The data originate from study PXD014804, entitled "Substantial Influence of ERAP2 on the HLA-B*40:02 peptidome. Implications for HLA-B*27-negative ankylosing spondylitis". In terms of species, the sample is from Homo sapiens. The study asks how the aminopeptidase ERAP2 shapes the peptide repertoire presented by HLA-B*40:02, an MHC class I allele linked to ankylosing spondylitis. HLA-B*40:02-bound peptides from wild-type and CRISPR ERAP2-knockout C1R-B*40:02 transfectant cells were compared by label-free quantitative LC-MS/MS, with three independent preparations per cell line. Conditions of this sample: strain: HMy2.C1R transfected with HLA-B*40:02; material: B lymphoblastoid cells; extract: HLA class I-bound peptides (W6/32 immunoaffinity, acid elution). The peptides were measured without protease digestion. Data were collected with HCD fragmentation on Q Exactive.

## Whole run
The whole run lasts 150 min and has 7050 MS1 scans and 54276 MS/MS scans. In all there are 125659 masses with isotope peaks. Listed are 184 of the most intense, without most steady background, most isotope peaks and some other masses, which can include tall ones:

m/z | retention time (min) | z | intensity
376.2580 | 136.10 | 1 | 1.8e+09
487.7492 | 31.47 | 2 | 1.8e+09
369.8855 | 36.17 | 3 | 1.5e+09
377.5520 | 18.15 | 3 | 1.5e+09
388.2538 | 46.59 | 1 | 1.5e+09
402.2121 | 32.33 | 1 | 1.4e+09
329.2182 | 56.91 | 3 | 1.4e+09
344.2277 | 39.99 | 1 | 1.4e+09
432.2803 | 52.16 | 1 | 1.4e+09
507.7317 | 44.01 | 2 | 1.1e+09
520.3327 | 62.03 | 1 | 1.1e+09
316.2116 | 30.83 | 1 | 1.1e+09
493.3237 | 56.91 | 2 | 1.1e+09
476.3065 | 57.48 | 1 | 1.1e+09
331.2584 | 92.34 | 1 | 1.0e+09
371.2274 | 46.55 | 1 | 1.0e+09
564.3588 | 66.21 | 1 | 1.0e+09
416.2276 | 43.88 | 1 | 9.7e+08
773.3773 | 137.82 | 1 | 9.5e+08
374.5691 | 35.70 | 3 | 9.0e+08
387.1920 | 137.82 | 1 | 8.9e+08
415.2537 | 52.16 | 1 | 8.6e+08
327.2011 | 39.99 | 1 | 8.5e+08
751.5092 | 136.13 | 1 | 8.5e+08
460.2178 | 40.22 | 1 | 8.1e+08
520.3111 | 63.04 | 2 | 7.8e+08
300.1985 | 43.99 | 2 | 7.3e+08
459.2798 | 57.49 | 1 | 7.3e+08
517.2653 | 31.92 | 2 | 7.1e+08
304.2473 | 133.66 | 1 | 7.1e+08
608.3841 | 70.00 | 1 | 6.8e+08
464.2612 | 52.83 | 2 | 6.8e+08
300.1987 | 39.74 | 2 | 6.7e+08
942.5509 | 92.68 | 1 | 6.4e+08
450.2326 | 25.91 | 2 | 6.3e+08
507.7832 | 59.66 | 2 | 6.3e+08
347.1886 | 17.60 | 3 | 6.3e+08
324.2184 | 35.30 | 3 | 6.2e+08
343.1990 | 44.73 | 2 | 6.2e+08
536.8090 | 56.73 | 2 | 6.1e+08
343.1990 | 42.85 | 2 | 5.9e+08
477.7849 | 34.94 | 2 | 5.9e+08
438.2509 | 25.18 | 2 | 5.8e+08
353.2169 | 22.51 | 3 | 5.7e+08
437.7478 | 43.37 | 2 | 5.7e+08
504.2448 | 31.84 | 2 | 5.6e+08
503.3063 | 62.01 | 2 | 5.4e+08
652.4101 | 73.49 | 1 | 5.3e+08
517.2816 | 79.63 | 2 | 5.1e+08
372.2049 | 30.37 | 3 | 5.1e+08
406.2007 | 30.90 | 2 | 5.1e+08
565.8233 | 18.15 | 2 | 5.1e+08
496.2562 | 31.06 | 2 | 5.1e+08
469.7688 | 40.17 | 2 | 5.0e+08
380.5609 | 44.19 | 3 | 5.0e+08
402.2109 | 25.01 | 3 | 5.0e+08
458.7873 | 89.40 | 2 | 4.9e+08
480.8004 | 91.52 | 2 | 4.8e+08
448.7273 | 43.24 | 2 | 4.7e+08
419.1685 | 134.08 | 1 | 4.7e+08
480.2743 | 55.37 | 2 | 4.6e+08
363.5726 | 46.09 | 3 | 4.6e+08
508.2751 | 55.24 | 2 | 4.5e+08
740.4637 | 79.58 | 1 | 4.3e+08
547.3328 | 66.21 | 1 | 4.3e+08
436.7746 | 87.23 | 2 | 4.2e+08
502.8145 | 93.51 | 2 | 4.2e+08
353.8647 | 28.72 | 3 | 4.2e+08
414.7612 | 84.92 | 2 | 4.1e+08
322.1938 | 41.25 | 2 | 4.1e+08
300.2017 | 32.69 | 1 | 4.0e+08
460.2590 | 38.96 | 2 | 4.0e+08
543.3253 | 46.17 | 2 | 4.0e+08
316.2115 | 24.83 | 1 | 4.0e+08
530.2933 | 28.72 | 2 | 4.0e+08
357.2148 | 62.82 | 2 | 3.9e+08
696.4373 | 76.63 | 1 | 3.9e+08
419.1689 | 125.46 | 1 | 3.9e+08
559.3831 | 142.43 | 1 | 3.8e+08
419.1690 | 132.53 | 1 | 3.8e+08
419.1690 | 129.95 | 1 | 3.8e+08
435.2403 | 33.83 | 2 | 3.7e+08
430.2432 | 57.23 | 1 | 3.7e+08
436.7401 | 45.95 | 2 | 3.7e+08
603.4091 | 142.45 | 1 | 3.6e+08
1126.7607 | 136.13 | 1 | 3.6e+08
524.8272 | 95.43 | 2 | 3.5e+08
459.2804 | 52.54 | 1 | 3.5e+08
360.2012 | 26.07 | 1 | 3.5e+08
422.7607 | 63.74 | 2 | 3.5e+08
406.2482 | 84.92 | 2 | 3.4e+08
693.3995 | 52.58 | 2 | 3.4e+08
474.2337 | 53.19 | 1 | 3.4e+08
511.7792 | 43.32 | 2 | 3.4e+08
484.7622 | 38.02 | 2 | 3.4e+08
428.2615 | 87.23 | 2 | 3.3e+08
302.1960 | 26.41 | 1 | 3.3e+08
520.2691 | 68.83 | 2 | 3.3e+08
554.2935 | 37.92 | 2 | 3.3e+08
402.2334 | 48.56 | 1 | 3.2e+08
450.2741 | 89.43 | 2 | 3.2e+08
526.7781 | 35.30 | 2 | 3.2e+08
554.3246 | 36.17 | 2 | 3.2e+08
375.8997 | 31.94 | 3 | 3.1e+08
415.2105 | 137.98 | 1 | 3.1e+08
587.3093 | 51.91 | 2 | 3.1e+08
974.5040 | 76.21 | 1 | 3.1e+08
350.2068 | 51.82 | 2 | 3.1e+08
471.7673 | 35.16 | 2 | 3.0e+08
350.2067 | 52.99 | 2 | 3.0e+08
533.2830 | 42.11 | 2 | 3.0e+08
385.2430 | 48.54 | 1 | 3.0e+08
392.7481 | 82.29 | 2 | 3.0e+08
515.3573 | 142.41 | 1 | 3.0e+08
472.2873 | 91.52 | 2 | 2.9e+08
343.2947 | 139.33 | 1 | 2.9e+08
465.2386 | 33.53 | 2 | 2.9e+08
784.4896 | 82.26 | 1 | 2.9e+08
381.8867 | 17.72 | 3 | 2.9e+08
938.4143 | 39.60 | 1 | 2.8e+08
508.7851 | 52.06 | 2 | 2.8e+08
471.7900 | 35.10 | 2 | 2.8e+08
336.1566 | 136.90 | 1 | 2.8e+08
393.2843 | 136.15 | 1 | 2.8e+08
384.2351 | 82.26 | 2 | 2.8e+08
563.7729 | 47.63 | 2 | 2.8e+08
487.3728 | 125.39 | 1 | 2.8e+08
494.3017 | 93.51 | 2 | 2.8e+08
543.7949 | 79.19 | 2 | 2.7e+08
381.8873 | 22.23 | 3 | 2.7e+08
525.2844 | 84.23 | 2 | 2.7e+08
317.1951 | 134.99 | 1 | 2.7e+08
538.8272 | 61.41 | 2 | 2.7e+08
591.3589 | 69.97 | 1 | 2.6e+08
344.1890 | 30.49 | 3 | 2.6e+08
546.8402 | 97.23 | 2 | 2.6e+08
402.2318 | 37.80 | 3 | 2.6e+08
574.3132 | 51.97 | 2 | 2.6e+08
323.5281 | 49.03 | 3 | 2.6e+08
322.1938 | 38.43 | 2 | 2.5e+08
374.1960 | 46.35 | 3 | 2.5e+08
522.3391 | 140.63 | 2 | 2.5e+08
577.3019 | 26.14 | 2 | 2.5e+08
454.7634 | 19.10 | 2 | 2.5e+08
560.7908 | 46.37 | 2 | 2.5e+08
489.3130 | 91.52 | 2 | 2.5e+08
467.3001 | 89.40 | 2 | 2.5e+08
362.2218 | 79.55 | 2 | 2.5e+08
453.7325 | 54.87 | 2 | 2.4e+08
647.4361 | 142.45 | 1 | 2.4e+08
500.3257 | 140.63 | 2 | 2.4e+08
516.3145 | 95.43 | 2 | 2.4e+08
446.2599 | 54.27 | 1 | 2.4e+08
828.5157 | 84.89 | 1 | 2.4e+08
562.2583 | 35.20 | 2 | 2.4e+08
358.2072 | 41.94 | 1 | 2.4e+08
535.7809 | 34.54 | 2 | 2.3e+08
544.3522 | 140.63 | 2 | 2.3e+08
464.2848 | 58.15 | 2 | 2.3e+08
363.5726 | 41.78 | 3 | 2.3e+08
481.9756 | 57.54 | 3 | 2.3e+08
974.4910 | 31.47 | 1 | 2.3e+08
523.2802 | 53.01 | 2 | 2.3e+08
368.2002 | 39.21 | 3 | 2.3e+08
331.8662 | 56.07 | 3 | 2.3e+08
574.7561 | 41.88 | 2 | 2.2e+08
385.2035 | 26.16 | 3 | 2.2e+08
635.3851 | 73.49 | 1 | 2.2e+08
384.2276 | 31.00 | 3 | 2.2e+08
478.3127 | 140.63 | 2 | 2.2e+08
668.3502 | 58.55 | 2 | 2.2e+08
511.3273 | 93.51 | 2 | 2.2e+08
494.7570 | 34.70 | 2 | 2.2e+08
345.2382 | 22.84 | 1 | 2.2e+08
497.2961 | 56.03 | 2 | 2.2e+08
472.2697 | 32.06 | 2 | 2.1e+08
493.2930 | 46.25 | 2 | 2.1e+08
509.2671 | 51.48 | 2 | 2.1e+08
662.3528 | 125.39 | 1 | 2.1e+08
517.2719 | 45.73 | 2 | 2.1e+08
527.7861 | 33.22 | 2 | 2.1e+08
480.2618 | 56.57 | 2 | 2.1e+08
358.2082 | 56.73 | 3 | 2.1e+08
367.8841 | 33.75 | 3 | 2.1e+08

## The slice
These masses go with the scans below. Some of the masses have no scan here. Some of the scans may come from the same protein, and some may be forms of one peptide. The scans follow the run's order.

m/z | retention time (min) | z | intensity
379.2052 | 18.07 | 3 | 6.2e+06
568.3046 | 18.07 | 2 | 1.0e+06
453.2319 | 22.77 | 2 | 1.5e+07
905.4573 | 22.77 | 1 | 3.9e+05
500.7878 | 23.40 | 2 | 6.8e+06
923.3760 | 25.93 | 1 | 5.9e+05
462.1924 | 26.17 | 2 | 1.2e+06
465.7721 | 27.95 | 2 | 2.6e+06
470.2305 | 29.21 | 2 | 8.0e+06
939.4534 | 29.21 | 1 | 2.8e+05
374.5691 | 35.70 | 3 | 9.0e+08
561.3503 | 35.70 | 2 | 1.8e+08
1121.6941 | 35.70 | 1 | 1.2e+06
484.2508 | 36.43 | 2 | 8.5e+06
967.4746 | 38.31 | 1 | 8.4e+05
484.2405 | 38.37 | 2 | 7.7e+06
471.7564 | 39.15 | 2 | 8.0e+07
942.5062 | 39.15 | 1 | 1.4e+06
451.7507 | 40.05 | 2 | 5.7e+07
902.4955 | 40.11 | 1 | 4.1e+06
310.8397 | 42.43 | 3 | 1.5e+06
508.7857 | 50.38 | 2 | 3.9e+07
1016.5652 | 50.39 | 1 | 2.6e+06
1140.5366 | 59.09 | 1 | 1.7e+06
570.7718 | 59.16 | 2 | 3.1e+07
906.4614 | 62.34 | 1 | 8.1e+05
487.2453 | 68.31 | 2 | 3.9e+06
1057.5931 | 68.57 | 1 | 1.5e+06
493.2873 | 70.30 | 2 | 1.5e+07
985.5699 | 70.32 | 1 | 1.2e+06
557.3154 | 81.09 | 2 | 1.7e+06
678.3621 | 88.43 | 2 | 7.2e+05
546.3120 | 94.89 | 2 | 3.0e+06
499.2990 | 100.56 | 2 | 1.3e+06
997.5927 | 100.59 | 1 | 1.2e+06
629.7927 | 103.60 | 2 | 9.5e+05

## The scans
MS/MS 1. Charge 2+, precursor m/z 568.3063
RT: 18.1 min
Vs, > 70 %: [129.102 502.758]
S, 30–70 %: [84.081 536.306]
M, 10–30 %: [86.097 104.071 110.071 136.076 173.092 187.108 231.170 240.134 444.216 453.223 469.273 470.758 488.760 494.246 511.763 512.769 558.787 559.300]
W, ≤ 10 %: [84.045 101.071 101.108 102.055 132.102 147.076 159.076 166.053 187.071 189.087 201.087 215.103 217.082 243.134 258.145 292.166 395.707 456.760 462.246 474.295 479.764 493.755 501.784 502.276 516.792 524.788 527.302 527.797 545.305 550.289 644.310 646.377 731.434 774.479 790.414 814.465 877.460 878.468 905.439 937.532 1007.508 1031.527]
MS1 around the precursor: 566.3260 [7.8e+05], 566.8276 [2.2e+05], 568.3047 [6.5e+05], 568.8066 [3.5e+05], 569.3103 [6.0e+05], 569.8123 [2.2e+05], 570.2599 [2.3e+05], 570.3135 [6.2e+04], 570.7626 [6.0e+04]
Peptide call: KEM[Oxidation]KEKDVL
Confidence in the match: 99%
Not ruled out: none
Source protein: Leucine-rich PPR motif-containing protein, mitochondrial (LRPPRC, P42704)
Identified fragments:
y1	132.102
y2	231.170
y4	474.295
y6	731.434
y7	878.468
y8	1007.508
b2	258.145
b6	790.414
b6^2+	395.707
b7	905.439
b7^2+	453.223
b8^2+	502.758
y7-64	814.465
b2-18	240.134
b5-18	644.310
b7-18^2+	444.216
b8-18^2+	493.755
b8-17^2+	494.246
a1	101.108
prec-64^2+	536.306
prec-18^2+	559.300
imm. E-18	84.045
imm. K-17	84.081
imm. L/I	86.097
imm. E	102.055

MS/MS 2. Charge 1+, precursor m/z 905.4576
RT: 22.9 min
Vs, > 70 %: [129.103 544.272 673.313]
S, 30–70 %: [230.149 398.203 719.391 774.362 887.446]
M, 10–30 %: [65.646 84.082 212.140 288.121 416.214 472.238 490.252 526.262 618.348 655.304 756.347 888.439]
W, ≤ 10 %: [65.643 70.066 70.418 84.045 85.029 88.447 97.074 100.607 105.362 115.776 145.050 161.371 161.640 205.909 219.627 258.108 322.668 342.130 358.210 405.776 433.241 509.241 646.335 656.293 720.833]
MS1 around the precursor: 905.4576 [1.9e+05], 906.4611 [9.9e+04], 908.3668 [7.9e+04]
Peptide call: GETKQETL
Confidence in the match: 99%
Not ruled out: none
Source protein: Death-associated protein kinase 3 (DAPK3, O43293)
Identified fragments:
y4	490.252
y5	618.348
y6	719.391
b3	288.121
b4	416.214
b5	544.272
b6	673.313
b7	774.362
y4-18	472.238
b4-18	398.203
b5-18	526.262
b6-18	655.304
b6-17	656.293
b7-18	756.347
prec-18	887.446
prec-17	888.439
internal TK-18	212.140
internal TK	230.149
internal QE	258.108
internal TKQ	358.210
imm. E-18	84.045
imm. K-17	84.082

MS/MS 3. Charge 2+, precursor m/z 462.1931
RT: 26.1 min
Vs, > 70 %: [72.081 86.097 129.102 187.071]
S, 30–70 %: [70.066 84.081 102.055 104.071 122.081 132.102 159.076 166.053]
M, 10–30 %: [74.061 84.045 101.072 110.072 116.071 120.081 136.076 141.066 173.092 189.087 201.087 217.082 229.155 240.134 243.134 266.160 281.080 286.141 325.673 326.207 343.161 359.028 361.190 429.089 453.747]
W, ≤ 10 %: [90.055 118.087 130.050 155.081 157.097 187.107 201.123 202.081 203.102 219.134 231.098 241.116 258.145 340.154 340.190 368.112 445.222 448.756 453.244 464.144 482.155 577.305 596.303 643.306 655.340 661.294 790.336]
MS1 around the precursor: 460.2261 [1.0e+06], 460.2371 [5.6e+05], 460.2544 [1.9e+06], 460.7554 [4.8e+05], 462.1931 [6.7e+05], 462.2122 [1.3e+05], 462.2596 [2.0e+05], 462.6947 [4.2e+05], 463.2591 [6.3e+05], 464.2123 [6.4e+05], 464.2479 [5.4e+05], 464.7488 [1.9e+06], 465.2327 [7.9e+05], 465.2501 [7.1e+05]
Peptide call: GEVGVNSDM[Oxidation]
Confidence in the match: 99%
Not ruled out: none
Source protein: Protein TASOR 2 (TASOR2, Q5VWN6)
Identified fragments:
y1	166.053
y2	281.080
y3	368.112
y4	482.155
b2	187.071
b3	286.141
b4	343.161
b7	643.306
y2-64	217.082
y4-18	464.144
a2	159.076
a3	258.145
imm. V	72.081
imm. E-18	84.045
imm. E	102.055

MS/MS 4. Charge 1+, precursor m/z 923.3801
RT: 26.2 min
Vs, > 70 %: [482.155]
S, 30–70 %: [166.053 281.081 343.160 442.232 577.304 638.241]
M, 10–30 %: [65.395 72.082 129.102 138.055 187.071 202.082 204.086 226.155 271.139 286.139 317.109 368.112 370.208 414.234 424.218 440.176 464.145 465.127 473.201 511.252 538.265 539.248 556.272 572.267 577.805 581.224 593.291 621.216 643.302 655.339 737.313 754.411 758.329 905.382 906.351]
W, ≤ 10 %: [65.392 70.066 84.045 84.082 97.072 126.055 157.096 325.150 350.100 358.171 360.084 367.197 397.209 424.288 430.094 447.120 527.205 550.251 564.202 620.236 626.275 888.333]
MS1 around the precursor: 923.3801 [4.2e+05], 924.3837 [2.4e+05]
Same neutral mass as scan 3, in a different charge state and at about the same time. The peaks in common include that scan's b2, b3, b4, b7, y1, y2, y3 and y4.
Peptide call: GEVGVNSDM[Oxidation]
Confidence in the match: 99%
Not ruled out: none
Source protein: Protein TASOR 2 (TASOR2, Q5VWN6)
Identified fragments:
y1	166.053
y2	281.081
y3	368.112
y4	482.155
y5	581.224
y6	638.241
y7	737.313
b2	187.071
b3	286.139
b4	343.160
b5	442.232
b6	556.272
b7	643.302
b8	758.329
y3-18	350.100
y4-18	464.145
y4-17	465.127
y5-17	564.202
y6-18	620.236
y6-17	621.216
b4-18	325.150
b5-18	424.218
b6-18	538.265
b6-17	539.248
b7-17	626.275
a5	414.234
prec-17	906.351
internal VG-28	129.102
internal VG	157.096
internal NS	202.082
internal GVN	271.139
internal NSD	317.109
internal GVNS	358.171
internal VGVN	370.208
imm. V	72.082
imm. E-18	84.045

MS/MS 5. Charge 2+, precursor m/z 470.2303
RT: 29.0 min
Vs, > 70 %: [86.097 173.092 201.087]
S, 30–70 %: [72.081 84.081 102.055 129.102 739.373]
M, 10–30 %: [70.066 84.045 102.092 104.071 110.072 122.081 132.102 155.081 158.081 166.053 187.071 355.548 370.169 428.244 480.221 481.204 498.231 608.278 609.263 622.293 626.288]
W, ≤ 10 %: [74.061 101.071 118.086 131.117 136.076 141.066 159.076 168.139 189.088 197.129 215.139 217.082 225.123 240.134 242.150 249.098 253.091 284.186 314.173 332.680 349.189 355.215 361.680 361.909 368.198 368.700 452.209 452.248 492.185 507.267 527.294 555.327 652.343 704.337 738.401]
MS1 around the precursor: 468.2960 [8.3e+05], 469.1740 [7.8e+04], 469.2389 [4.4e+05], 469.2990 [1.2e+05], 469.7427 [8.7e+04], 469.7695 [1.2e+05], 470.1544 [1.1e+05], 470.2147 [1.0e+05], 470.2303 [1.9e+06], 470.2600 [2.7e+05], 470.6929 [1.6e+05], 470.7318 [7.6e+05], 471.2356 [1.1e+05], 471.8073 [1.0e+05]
Peptide call: AELQQHDV
Confidence in the match: 99%
Not ruled out: none
Source protein: Fatty acid synthase (FASN, P49327)
Identified fragments:
y1	118.086
y3	370.169
y4	498.231
y5	626.288
y6	739.373
b2	201.087
b3	314.173
y4-18	480.221
y4-17	481.204
y5-18	608.278
y5-17	609.263
y6-17^2+	361.680
a2	173.092
internal LQ	242.150
internal HD	253.091
internal LQQH	507.267
imm. V	72.081
imm. E-18	84.045
imm. L/I	86.097
imm. Q	101.071
imm. E	102.055
imm. H	110.072

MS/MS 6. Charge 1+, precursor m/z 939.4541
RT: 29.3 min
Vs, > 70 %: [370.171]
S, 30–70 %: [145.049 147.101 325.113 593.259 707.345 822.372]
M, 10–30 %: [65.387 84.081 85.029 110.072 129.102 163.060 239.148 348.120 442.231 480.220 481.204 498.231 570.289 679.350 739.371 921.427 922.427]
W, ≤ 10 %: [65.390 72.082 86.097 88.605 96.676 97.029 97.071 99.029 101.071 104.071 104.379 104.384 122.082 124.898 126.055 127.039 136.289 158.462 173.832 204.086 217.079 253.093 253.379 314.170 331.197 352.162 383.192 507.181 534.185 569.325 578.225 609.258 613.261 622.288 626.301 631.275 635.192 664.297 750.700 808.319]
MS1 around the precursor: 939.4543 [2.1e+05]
The same neutral mass as scan 5, at another charge and at about the same time. Shared peaks include that scan's b3, y3, y4 and y6.
Peptide call: AELQQHDV
Confidence in the match: 99%
Not ruled out: none
Source protein: Fatty acid synthase (FASN, P49327)
Identified fragments:
y3	370.171
y4	498.231
y6	739.371
b3	314.170
b4	442.231
b5	570.289
b6	707.345
b7	822.372
y3-18	352.162
y4-18	480.220
y4-17	481.204
y5-17	609.258
a6	679.350
prec-17	922.427
internal HD	253.093
imm. V	72.082
imm. L/I	86.097
imm. Q	101.071
imm. H	110.072

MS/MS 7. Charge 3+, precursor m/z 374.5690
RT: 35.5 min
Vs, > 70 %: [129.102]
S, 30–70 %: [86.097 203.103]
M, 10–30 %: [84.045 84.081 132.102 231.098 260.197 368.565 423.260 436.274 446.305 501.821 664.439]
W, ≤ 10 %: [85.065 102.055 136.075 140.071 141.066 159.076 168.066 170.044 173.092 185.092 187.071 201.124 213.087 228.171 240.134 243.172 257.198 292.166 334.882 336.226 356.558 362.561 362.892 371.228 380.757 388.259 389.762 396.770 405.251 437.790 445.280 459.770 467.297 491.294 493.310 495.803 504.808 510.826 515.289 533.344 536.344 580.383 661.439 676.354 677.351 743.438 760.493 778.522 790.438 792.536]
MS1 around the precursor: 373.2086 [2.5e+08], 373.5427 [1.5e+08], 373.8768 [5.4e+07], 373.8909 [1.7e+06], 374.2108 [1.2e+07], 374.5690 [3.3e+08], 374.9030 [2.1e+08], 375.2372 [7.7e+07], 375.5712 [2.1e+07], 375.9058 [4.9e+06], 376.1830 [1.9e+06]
Peptide call: TEVKKIYKL
Confidence in the match: 99%
Not ruled out: none
Source protein: EKC/KEOPS complex subunit TPRKB (TPRKB, Q9Y3C4)
Identified fragments:
y1	132.102
y2	260.197
y3	423.260
y4	536.344
y5	664.439
y6	792.536
y6^2+	396.770
y7^2+	446.305
y8^2+	510.826
b2	231.098
b8^2+	495.803
y2-17	243.172
y3-18	405.251
y6-17^2+	388.259
y7-17^2+	437.790
y8-18^2+	501.821
b2-18	213.087
a2	203.103
prec-18^3+	368.565
internal VK	228.171
internal KK	257.198
internal YK	292.166
internal KKIY	533.344
imm. E-18	84.045
imm. K-17	84.081
imm. L/I	86.097
imm. E	102.055
imm. Y	136.075

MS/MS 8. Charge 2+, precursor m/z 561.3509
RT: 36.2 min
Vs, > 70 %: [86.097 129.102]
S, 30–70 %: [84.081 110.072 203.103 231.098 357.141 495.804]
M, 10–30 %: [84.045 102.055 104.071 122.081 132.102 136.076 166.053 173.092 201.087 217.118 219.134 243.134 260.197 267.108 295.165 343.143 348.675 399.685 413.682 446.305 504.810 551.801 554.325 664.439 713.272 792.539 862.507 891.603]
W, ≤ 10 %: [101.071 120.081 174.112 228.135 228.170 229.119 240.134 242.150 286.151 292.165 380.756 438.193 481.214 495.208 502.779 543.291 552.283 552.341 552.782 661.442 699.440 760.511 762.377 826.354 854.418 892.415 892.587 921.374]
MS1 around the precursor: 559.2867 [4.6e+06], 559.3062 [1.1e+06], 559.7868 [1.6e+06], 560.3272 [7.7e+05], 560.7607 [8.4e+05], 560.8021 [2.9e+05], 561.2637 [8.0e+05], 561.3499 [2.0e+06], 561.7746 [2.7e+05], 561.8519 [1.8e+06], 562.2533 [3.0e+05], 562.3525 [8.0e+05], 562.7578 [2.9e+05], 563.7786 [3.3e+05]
The same neutral mass as scan 7, in a different charge state. Shared peaks include that scan's b2, b8^2+, y1, y2, y5, y6 and y7^2+.
Peptide call: TEVKKIYKL
Confidence in the match: 99%
Not ruled out: none
Source protein: EKC/KEOPS complex subunit TPRKB (TPRKB, Q9Y3C4)
Identified fragments:
y1	132.102
y2	260.197
y5	664.439
y6	792.539
y7	891.603
y7^2+	446.305
b2	231.098
b6	699.440
b7	862.507
b8^2+	495.804
a2	203.103
prec-18^2+	552.341
imm. E-18	84.045
imm. K-17	84.081
imm. L/I	86.097
imm. E	102.055
imm. Y	136.076

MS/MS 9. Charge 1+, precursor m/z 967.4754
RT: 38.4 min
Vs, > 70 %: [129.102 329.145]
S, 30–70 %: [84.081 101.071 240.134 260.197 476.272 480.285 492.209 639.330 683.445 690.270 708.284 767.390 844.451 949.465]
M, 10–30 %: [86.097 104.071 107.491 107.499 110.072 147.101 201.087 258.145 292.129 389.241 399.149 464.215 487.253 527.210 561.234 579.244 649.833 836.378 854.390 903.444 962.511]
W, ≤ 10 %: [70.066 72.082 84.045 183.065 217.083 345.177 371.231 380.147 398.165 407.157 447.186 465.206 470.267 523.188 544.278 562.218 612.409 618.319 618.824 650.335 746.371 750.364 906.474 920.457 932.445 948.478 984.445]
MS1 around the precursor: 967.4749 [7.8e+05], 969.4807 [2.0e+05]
Peptide call: AEQYSEKL
Confidence in the match: 99%
Not ruled out: none
Source protein: UDP-N-acetylglucosamine--peptide N-acetylglucosaminyltransferase 110 kDa subunit (OGT, O15294)
Identified fragments:
y2	260.197
y3	389.241
y4	476.272
y5	639.330
y6	767.390
b2	201.087
b3	329.145
b4	492.209
b5	579.244
b6	708.284
b7	836.378
y3-18	371.231
y6-17	750.364
b5-18	561.234
b5-17	562.218
b6-18	690.270
a4	464.215
prec-18	949.465
internal SE	217.083
internal EK-18	240.134
internal EK	258.145
internal QY	292.129
internal SEK	345.177
internal YSE	380.147
imm. E-18	84.045
imm. K-17	84.081
imm. L/I	86.097
imm. Q	101.071

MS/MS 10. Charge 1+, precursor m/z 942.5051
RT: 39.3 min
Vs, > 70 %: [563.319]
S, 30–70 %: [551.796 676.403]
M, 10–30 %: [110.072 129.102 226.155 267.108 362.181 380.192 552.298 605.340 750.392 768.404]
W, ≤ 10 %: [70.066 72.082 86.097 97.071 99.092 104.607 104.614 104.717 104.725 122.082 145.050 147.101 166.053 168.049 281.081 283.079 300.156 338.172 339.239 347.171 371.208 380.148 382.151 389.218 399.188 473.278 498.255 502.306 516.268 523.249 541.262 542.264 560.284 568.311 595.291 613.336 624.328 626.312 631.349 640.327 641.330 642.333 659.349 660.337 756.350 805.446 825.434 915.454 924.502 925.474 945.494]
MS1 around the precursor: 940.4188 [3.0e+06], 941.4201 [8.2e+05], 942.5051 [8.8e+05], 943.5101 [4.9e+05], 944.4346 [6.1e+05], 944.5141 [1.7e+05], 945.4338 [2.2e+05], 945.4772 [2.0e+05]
Peptide call: HELPKYGV
Confidence in the match: 99%
Not ruled out: none
Source protein: Large ribosomal subunit protein uL18 (RPL5, P46777)
Identified fragments:
y3	338.172
y5	563.319
y6	676.403
y7	805.446
b2	267.108
b3	380.192
b5	605.340
b6	768.404
b7	825.434
b6-18	750.392
prec-18	924.502
prec-17	925.474
internal PK	226.155
internal LPK	339.239
internal PKY	389.218
internal LPKY	502.306
imm. P	70.066
imm. V	72.082
imm. L/I	86.097
imm. H	110.072

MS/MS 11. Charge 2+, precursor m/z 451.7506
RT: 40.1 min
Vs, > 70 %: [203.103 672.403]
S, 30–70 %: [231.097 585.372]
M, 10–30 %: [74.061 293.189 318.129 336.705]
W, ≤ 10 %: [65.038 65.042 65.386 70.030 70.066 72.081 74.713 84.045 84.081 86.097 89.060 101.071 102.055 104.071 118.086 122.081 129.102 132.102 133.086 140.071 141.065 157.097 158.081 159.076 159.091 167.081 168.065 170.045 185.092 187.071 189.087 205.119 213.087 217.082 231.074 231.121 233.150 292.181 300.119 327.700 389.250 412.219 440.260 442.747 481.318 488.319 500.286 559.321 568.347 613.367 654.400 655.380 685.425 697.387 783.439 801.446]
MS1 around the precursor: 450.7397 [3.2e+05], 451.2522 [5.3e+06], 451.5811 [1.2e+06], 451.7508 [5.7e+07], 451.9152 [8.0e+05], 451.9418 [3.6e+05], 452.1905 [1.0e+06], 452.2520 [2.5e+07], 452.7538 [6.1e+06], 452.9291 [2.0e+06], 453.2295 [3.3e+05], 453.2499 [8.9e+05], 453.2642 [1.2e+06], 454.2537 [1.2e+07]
Peptide call: TESPVRTL
Confidence in the match: 99%
Not ruled out: none
Source protein: Peptidyl-prolyl cis-trans isomerase FKBP11 (FKBP11, Q9NYL4)
Identified fragments:
y1	132.102
y2	233.150
y3	389.250
y4	488.319
y5	585.372
y5^2+	293.189
y6	672.403
y6^2+	336.705
y7	801.446
b2	231.097
b3	318.129
y5-17	568.347
y6-17	655.380
y6-18^2+	327.700
y7-18	783.439
b2-18	213.087
b3-18	300.119
a1	74.061
a2	203.103
prec-18^2+	442.747
internal SP-28	157.097
internal SP-18	167.081
internal SP	185.092
internal ES-28	189.087
internal ES	217.082
internal SPVR	440.260
imm. P	70.066
imm. V	72.081
imm. E-18	84.045
imm. L/I	86.097
imm. E	102.055

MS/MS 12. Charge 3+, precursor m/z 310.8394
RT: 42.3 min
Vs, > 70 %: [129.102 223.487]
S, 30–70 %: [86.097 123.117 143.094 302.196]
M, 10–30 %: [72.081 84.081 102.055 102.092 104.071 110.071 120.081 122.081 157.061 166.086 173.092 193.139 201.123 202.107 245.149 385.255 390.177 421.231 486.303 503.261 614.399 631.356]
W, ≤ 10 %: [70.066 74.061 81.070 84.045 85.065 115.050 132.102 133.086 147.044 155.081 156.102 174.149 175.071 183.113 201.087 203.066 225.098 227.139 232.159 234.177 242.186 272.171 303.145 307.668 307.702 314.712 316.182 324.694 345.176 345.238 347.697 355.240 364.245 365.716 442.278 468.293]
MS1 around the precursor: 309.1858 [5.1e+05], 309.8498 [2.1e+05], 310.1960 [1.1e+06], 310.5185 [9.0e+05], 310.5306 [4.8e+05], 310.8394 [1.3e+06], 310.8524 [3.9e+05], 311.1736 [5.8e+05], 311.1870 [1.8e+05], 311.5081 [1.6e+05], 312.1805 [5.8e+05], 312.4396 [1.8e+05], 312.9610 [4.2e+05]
Peptide call: AEVKISHF
Confidence in the match: 99%
Not ruled out: none
Source protein: Abnormal spindle-like microcephaly-associated protein (ASPM, Q8IZT6)
Identified fragments:
y1	166.086
y2	303.145
y3	390.177
y4	503.261
y5	631.356
y5^2+	316.182
y6^2+	365.716
b2	201.087
y5-17^2+	307.668
y7-18^2+	421.231
a2	173.092
imm. V	72.081
imm. E-18	84.045
imm. K-17	84.081
imm. L/I	86.097
imm. E	102.055
imm. H	110.071
imm. F	120.081

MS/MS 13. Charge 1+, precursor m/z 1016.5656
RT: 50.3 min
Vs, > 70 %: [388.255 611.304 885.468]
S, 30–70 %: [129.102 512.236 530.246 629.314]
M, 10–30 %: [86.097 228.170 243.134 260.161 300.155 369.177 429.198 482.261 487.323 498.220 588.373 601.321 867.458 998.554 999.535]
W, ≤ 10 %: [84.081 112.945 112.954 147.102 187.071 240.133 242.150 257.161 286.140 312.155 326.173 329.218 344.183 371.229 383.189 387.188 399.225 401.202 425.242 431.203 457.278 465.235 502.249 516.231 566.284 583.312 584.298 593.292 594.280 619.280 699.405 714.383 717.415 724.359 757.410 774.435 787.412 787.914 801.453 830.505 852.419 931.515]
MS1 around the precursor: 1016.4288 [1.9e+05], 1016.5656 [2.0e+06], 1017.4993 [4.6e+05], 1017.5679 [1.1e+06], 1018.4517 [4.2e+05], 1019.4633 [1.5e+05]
Peptide call: GEIETVKQL
Confidence in the match: 99%
Not ruled out: none
Source protein: Leucine-rich PPR motif-containing protein, mitochondrial (LRPPRC, P42704)
Identified fragments:
y2	260.161
y3	388.255
y4	487.323
y5	588.373
y6	717.415
y7	830.505
b2	187.071
b3	300.155
b4	429.198
b5	530.246
b6	629.314
b7	757.410
b8	885.468
y2-18	242.150
y6-18	699.405
b5-18	512.236
b6-18	611.304
b8-18	867.458
a4	401.202
a5	502.249
a6	601.321
prec-18	998.554
prec-17	999.535
internal VK	228.170
internal EI	243.134
internal KQ	257.161
internal IET-18	326.173
internal TVK	329.218
internal IET	344.183
internal TVKQ	457.278
imm. K-17	84.081
imm. L/I	86.097

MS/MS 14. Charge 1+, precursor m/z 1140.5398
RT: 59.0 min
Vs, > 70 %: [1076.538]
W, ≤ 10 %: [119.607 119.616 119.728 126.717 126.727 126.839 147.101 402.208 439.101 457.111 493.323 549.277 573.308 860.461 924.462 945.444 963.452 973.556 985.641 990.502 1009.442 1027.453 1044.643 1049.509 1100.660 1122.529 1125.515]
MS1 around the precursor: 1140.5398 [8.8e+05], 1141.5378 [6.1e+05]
Peptide call: SEM[Oxidation]RFVQDL
Confidence in the match: 90%
Not ruled out: none
Source protein: Death-associated protein kinase 3 (DAPK3, O43293)
Identified fragments:
y7	924.462
b8	1009.442
y7-64	860.461
b8-64	945.444
prec-64	1076.538
prec-18	1122.529

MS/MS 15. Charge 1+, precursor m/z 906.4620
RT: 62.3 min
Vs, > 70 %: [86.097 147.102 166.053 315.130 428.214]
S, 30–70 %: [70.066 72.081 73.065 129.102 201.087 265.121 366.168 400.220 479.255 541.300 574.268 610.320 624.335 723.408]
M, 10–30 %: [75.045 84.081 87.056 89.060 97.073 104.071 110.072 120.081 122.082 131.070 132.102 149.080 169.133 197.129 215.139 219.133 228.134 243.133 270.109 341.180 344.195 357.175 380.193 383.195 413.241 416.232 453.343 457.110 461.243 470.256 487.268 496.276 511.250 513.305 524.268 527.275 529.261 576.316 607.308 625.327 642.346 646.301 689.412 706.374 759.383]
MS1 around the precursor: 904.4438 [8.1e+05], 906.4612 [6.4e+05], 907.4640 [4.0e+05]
Peptide call: AENILTVM[Oxidation]
Confidence in the match: 99%
Not ruled out: none
Source protein: Leucine-rich PPR motif-containing protein, mitochondrial (LRPPRC, P42704)
Identified fragments:
y1	166.053
y2	265.121
y3	366.168
y4	479.255
y6	706.374
b2	201.087
b3	315.130
b4	428.214
b5	541.300
b6	642.346
y4-18	461.243
b5-17	524.268
b6-18	624.335
b6-17	625.327
b7-18	723.408
a4	400.220
a5	513.305
internal LT-18	197.129
internal LT	215.139
internal NI	228.134
internal ENI	357.175
imm. V	72.081
imm. L/I	86.097
imm. N	87.056

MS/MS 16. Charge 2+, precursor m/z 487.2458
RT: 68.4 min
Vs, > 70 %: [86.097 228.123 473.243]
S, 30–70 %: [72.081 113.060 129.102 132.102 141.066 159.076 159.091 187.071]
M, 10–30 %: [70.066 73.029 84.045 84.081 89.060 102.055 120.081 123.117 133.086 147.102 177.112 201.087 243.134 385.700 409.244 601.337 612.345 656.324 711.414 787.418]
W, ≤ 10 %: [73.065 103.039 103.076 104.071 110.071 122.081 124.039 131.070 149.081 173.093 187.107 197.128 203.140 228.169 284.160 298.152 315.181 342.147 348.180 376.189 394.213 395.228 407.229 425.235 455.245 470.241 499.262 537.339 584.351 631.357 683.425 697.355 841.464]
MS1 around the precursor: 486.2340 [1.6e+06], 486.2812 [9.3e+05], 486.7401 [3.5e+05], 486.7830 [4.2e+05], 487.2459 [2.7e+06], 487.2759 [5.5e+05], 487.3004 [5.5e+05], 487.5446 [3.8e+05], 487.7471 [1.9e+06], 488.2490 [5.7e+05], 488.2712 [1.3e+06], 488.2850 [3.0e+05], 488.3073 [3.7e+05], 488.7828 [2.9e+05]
Peptide call: GEWKPPM[Oxidation]I
Confidence in the match: 99%
Not ruled out: none
Source protein: Calmegin (CLGN, O14967)
Identified fragments:
y1	132.102
y3	376.189
y4	473.243
y5	601.337
y6	787.418
y6^2+	394.213
b2	187.071
b6^2+	348.180
y4-64	409.244
y5-64	537.339
y6-17^2+	385.700
a2	159.076
prec-64^2+	455.245
internal PPM[Oxidation]	342.147
internal KPPM[Oxidation]	470.241
imm. P	70.066
imm. E-18	84.045
imm. K-17	84.081
imm. L/I	86.097
imm. E	102.055
imm. W	159.091

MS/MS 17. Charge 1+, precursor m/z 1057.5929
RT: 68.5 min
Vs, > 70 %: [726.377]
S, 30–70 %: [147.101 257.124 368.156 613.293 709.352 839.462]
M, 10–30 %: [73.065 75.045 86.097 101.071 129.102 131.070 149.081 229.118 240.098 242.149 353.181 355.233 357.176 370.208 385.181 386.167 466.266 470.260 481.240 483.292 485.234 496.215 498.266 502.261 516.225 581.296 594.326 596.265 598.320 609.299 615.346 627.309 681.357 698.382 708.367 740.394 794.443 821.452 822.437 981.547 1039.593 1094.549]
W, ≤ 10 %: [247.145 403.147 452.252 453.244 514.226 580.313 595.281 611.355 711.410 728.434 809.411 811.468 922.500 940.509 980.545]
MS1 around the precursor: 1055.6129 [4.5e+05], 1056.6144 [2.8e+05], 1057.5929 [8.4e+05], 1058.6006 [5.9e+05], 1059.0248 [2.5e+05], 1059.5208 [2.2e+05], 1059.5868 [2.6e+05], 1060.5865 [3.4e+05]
Peptide call: VEQQQLITV
Confidence in the match: 99%
Not ruled out: none
Source protein: ATPase family AAA domain-containing protein 2 (ATAD2, Q6PL18)
Identified fragments:
b2	229.118
b3	357.176
b4	485.234
b5	613.293
b6	726.377
b7	839.462
b8	940.509
y7-18	811.468
b5-18	595.281
b5-17	596.265
b6-18	708.367
b6-17	709.352
b7-18	821.452
b7-17	822.437
b8-18	922.500
a6	698.382
internal QLI	355.233
internal EQQ-18	368.156
internal QQL	370.208
internal QQQ	385.181
internal EQQ	386.167
internal QQLI	483.292
internal QQQL	498.266
internal EQQQ	514.226
imm. L/I	86.097
imm. Q	101.071

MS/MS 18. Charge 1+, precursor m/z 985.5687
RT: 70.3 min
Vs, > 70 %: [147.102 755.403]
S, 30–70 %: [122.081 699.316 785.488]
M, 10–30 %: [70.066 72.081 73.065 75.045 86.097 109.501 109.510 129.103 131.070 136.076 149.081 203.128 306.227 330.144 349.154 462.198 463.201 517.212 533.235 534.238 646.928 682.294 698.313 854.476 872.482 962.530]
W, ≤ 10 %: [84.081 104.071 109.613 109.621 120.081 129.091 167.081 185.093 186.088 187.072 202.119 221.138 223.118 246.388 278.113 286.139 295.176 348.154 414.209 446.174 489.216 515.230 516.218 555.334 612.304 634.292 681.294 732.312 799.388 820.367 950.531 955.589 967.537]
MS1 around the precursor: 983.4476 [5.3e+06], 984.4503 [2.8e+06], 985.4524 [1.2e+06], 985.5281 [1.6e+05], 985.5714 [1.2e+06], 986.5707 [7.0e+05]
Peptide call: AEGRIIDVI
Confidence in the match: 98%
Not ruled out: none
Source protein: Dipeptidyl peptidase 8 (DPP8, Q6V1X1)
Identified fragments:
y7	785.488
b4	414.209
b7	755.403
b8	854.476
imm. V	72.081
imm. L/I	86.097

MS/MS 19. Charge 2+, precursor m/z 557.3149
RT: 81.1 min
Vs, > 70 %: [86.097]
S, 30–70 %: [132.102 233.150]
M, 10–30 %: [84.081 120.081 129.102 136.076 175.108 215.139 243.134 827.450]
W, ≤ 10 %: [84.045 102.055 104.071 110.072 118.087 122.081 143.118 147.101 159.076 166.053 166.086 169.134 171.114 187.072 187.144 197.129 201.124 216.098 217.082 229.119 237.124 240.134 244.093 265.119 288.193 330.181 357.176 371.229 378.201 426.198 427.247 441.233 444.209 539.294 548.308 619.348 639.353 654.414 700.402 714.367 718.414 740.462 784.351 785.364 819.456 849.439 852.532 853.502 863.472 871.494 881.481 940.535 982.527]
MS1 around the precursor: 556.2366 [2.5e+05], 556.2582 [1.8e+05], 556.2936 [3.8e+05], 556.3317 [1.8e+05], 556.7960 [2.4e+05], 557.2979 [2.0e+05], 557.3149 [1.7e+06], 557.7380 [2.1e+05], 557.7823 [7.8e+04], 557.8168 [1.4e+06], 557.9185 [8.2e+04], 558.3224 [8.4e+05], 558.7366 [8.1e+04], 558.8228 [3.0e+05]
Peptide call: LEKFTVYTL
Confidence in the match: 99%
Not ruled out: none
Source protein: ATPase family AAA domain-containing protein 2 (ATAD2, Q6PL18)
Identified fragments:
y1	132.102
y2	233.150
y7	871.494
b2	243.134
b3	371.229
b5	619.348
b6	718.414
b7	881.481
b8	982.527
y3-18	378.201
y7-18^2+	427.247
b6-18	700.402
b7-18	863.472
a2	215.139
prec-18^2+	548.308
internal TV	201.124
internal YT-28	237.124
internal YT	265.119
imm. E-18	84.045
imm. K-17	84.081
imm. L/I	86.097
imm. E	102.055
imm. F	120.081
imm. Y	136.076

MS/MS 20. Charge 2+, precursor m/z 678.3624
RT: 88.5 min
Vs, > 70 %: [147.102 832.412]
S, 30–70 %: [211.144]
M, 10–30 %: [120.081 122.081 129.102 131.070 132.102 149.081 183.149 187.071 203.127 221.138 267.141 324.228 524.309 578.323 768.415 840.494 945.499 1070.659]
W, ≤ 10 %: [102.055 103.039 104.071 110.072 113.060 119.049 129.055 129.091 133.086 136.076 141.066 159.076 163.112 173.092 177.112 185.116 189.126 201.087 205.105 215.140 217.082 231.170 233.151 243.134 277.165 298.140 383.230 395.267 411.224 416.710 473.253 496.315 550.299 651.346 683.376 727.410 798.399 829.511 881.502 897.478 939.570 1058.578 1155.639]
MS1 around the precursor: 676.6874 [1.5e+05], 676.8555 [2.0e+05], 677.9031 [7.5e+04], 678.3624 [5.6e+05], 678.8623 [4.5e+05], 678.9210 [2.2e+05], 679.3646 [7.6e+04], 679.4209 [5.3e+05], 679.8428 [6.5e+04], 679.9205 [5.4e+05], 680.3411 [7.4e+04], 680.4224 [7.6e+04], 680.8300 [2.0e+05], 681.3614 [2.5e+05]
Peptide call: AEPLLPWNRM[Oxidation]L
Confidence in the match: 95%
Not ruled out: none
Source protein: 5'-3' exoribonuclease 2 (XRN2, Q9H0D6)
Identified fragments:
y1	132.102
y6	832.412
y6^2+	416.710
y7	945.499
y7^2+	473.253
y8	1058.578
y9	1155.639
y9^2+	578.323
b2	201.087
b3	298.140
b4	411.224
b5	524.309
y2-64	215.140
y6-64	768.415
y7-64	881.502
a2	173.092
a4	383.230
a5	496.315
internal PLL	324.228
imm. E	102.055

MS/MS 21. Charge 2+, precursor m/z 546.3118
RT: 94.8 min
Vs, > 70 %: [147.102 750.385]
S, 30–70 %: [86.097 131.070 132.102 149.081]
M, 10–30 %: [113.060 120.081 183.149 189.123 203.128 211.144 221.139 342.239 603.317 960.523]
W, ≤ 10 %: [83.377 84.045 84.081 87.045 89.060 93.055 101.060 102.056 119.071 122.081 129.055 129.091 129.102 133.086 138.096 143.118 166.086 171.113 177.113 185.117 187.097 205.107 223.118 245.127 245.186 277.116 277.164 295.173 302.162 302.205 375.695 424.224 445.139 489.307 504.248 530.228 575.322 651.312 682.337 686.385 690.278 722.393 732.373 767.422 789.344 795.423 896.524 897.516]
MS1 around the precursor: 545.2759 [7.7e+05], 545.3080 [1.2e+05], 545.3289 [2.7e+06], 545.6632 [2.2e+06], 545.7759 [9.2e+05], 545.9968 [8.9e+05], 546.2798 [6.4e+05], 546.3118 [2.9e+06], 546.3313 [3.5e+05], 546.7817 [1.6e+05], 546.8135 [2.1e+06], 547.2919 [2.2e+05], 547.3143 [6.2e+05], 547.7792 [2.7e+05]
Peptide call: KEM[Oxidation]VVFPLL
Confidence in the match: 99%
Not ruled out: none
Source protein: ATPase family AAA domain-containing protein 2 (ATAD2, Q6PL18) (or a close relative)
Identified fragments:
y1	132.102
y2	245.186
y3	342.239
y4	489.307
b4	504.248
b5	603.317
b5^2+	302.162
b6	750.385
b6^2+	375.695
b7^2+	424.224
b8	960.523
b6-64	686.385
b6-18	732.373
b8-64	896.524
a5	575.322
a6	722.393
imm. E-18	84.045
imm. K-17	84.081
imm. L/I	86.097
imm. E	102.056
imm. F	120.081

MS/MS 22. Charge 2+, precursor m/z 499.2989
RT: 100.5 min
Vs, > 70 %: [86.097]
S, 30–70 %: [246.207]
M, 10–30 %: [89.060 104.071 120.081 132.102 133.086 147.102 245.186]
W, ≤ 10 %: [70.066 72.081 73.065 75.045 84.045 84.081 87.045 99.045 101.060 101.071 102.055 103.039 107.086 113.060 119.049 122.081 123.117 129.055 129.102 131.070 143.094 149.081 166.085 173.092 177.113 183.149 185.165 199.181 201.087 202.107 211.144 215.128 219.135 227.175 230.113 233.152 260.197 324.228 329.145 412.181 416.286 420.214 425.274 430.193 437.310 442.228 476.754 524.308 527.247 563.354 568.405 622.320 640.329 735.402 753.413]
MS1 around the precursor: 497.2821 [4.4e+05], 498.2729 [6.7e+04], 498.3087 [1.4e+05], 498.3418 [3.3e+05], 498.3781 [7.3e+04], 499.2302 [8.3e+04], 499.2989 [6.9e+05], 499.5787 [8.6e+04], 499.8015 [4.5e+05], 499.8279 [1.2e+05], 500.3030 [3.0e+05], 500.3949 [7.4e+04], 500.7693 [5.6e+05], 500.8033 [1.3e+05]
Peptide call: AEQTPILLL
Confidence in the match: 99%
Not ruled out: none
Source protein: Leucine-rich PPR motif-containing protein, mitochondrial (LRPPRC, P42704)
Identified fragments:
y1	132.102
y2	245.186
y5	568.405
b2	201.087
b3	329.145
b4	430.193
b5	527.247
b6	640.329
b7	753.413
y2-18	227.175
b4-18	412.181
b6-18	622.320
b7-18	735.402
a2	173.092
internal PI-28	183.149
internal PI	211.144
internal QT	230.113
internal PIL	324.228
internal TPIL	425.274
internal PILL	437.310
imm. P	70.066
imm. E-18	84.045
imm. L/I	86.097
imm. Q	101.071
imm. E	102.055

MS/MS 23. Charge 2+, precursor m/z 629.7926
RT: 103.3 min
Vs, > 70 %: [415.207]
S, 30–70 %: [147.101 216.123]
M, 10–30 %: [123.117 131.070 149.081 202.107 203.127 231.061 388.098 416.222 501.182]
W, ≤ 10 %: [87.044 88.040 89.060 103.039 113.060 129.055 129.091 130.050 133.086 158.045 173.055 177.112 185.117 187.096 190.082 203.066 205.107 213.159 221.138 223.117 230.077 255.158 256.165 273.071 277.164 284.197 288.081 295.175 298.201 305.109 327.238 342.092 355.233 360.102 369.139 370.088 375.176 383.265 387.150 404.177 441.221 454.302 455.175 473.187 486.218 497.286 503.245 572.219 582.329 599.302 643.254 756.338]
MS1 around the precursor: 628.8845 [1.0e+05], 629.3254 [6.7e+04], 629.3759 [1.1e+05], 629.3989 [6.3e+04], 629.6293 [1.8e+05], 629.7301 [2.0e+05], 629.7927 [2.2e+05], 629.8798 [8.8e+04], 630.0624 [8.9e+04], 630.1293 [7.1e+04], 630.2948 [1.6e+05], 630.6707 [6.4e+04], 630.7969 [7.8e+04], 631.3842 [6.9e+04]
Peptide call: [Acetyl]-DDDIAALVVDNG
Confidence in the match: 99%
Not ruled out: none
Source protein: Actin, cytoplasmic 1 (ACTB, P60709)
Identified fragments:
y2	190.082
y3	305.109
y4	404.177
y5	503.245
b1	158.045
b2	273.071
b3	388.098
b4	501.182
b5	572.219
b6	643.254
b7	756.338
y2-17	173.055
y3-17	288.081
y4-17	387.150
y5-17	486.218
y6-17	599.302
b3-18	370.088
a1	130.050
a3	360.102
a4	473.187
imm. D	88.040

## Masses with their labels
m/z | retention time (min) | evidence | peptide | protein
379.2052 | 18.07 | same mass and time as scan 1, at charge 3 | KEM[Oxidation]KEKDVL | LRPPRC
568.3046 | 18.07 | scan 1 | KEM[Oxidation]KEKDVL | LRPPRC
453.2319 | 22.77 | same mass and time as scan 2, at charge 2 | GETKQETL | DAPK3
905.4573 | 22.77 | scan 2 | GETKQETL | DAPK3
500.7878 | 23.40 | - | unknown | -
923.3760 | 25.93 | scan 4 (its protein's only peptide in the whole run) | GEVGVNSDM[Oxidation] | TASOR2 (rests on one peptide)
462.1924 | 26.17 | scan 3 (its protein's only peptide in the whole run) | GEVGVNSDM[Oxidation] | TASOR2 (rests on one peptide)
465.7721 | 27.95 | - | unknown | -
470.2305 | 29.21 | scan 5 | AELQQHDV | FASN
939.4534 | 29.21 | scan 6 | AELQQHDV | FASN
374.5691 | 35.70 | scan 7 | TEVKKIYKL | TPRKB
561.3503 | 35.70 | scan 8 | TEVKKIYKL | TPRKB
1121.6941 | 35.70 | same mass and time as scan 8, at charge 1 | TEVKKIYKL | TPRKB
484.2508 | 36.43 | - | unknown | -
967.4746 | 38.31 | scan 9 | AEQYSEKL | OGT
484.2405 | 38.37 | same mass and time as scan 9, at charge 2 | AEQYSEKL | OGT
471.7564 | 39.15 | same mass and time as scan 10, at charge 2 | HELPKYGV | RPL5
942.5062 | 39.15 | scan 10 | HELPKYGV | RPL5
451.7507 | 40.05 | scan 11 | TESPVRTL | FKBP11
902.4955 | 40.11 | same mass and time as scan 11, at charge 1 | TESPVRTL | FKBP11
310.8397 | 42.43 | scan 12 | AEVKISHF | ASPM
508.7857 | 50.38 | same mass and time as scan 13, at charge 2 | GEIETVKQL | LRPPRC
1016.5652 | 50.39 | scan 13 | GEIETVKQL | LRPPRC
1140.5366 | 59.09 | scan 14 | SEM[Oxidation]RFVQDL | DAPK3
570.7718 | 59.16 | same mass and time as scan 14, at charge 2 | SEM[Oxidation]RFVQDL | DAPK3
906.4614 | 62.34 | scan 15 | AENILTVM[Oxidation] | LRPPRC
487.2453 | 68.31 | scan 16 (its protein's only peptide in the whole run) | GEWKPPM[Oxidation]I | CLGN (rests on one peptide)
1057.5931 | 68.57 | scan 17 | VEQQQLITV | ATAD2
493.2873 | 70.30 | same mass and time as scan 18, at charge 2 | AEGRIIDVI | DPP8
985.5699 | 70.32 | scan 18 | AEGRIIDVI | DPP8
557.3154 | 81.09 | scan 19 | LEKFTVYTL | ATAD2
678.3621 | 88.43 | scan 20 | AEPLLPWNRM[Oxidation]L | XRN2
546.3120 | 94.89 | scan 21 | KEM[Oxidation]VVFPLL | ATAD2 (or a close relative)
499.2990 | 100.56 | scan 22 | AEQTPILLL | LRPPRC
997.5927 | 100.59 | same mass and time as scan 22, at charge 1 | AEQTPILLL | LRPPRC
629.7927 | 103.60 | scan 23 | [Acetyl]-DDDIAALVVDNG | ACTB

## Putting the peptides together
- Scans 1, 13, 15 and 22: 4 peptides of Leucine-rich PPR motif-containing protein, mitochondrial (LRPPRC, P42704). These scans cover residues 251-258, 772-780, 800-808 and 1281-1289 of its 1394 residues.
- Scans 2 and 14: 2 peptides of Death-associated protein kinase 3 (DAPK3, O43293). These scans cover residues 219-226 and 429-437 of its 454 residues.
- Scans 17, 19 and 21: 3 peptides of ATPase family AAA domain-containing protein 2 (ATAD2, Q6PL18). These scans cover residues 439-447, 817-825 and 1304-1312 of its 1390 residues. 1 of the peptides could also come from a close relative.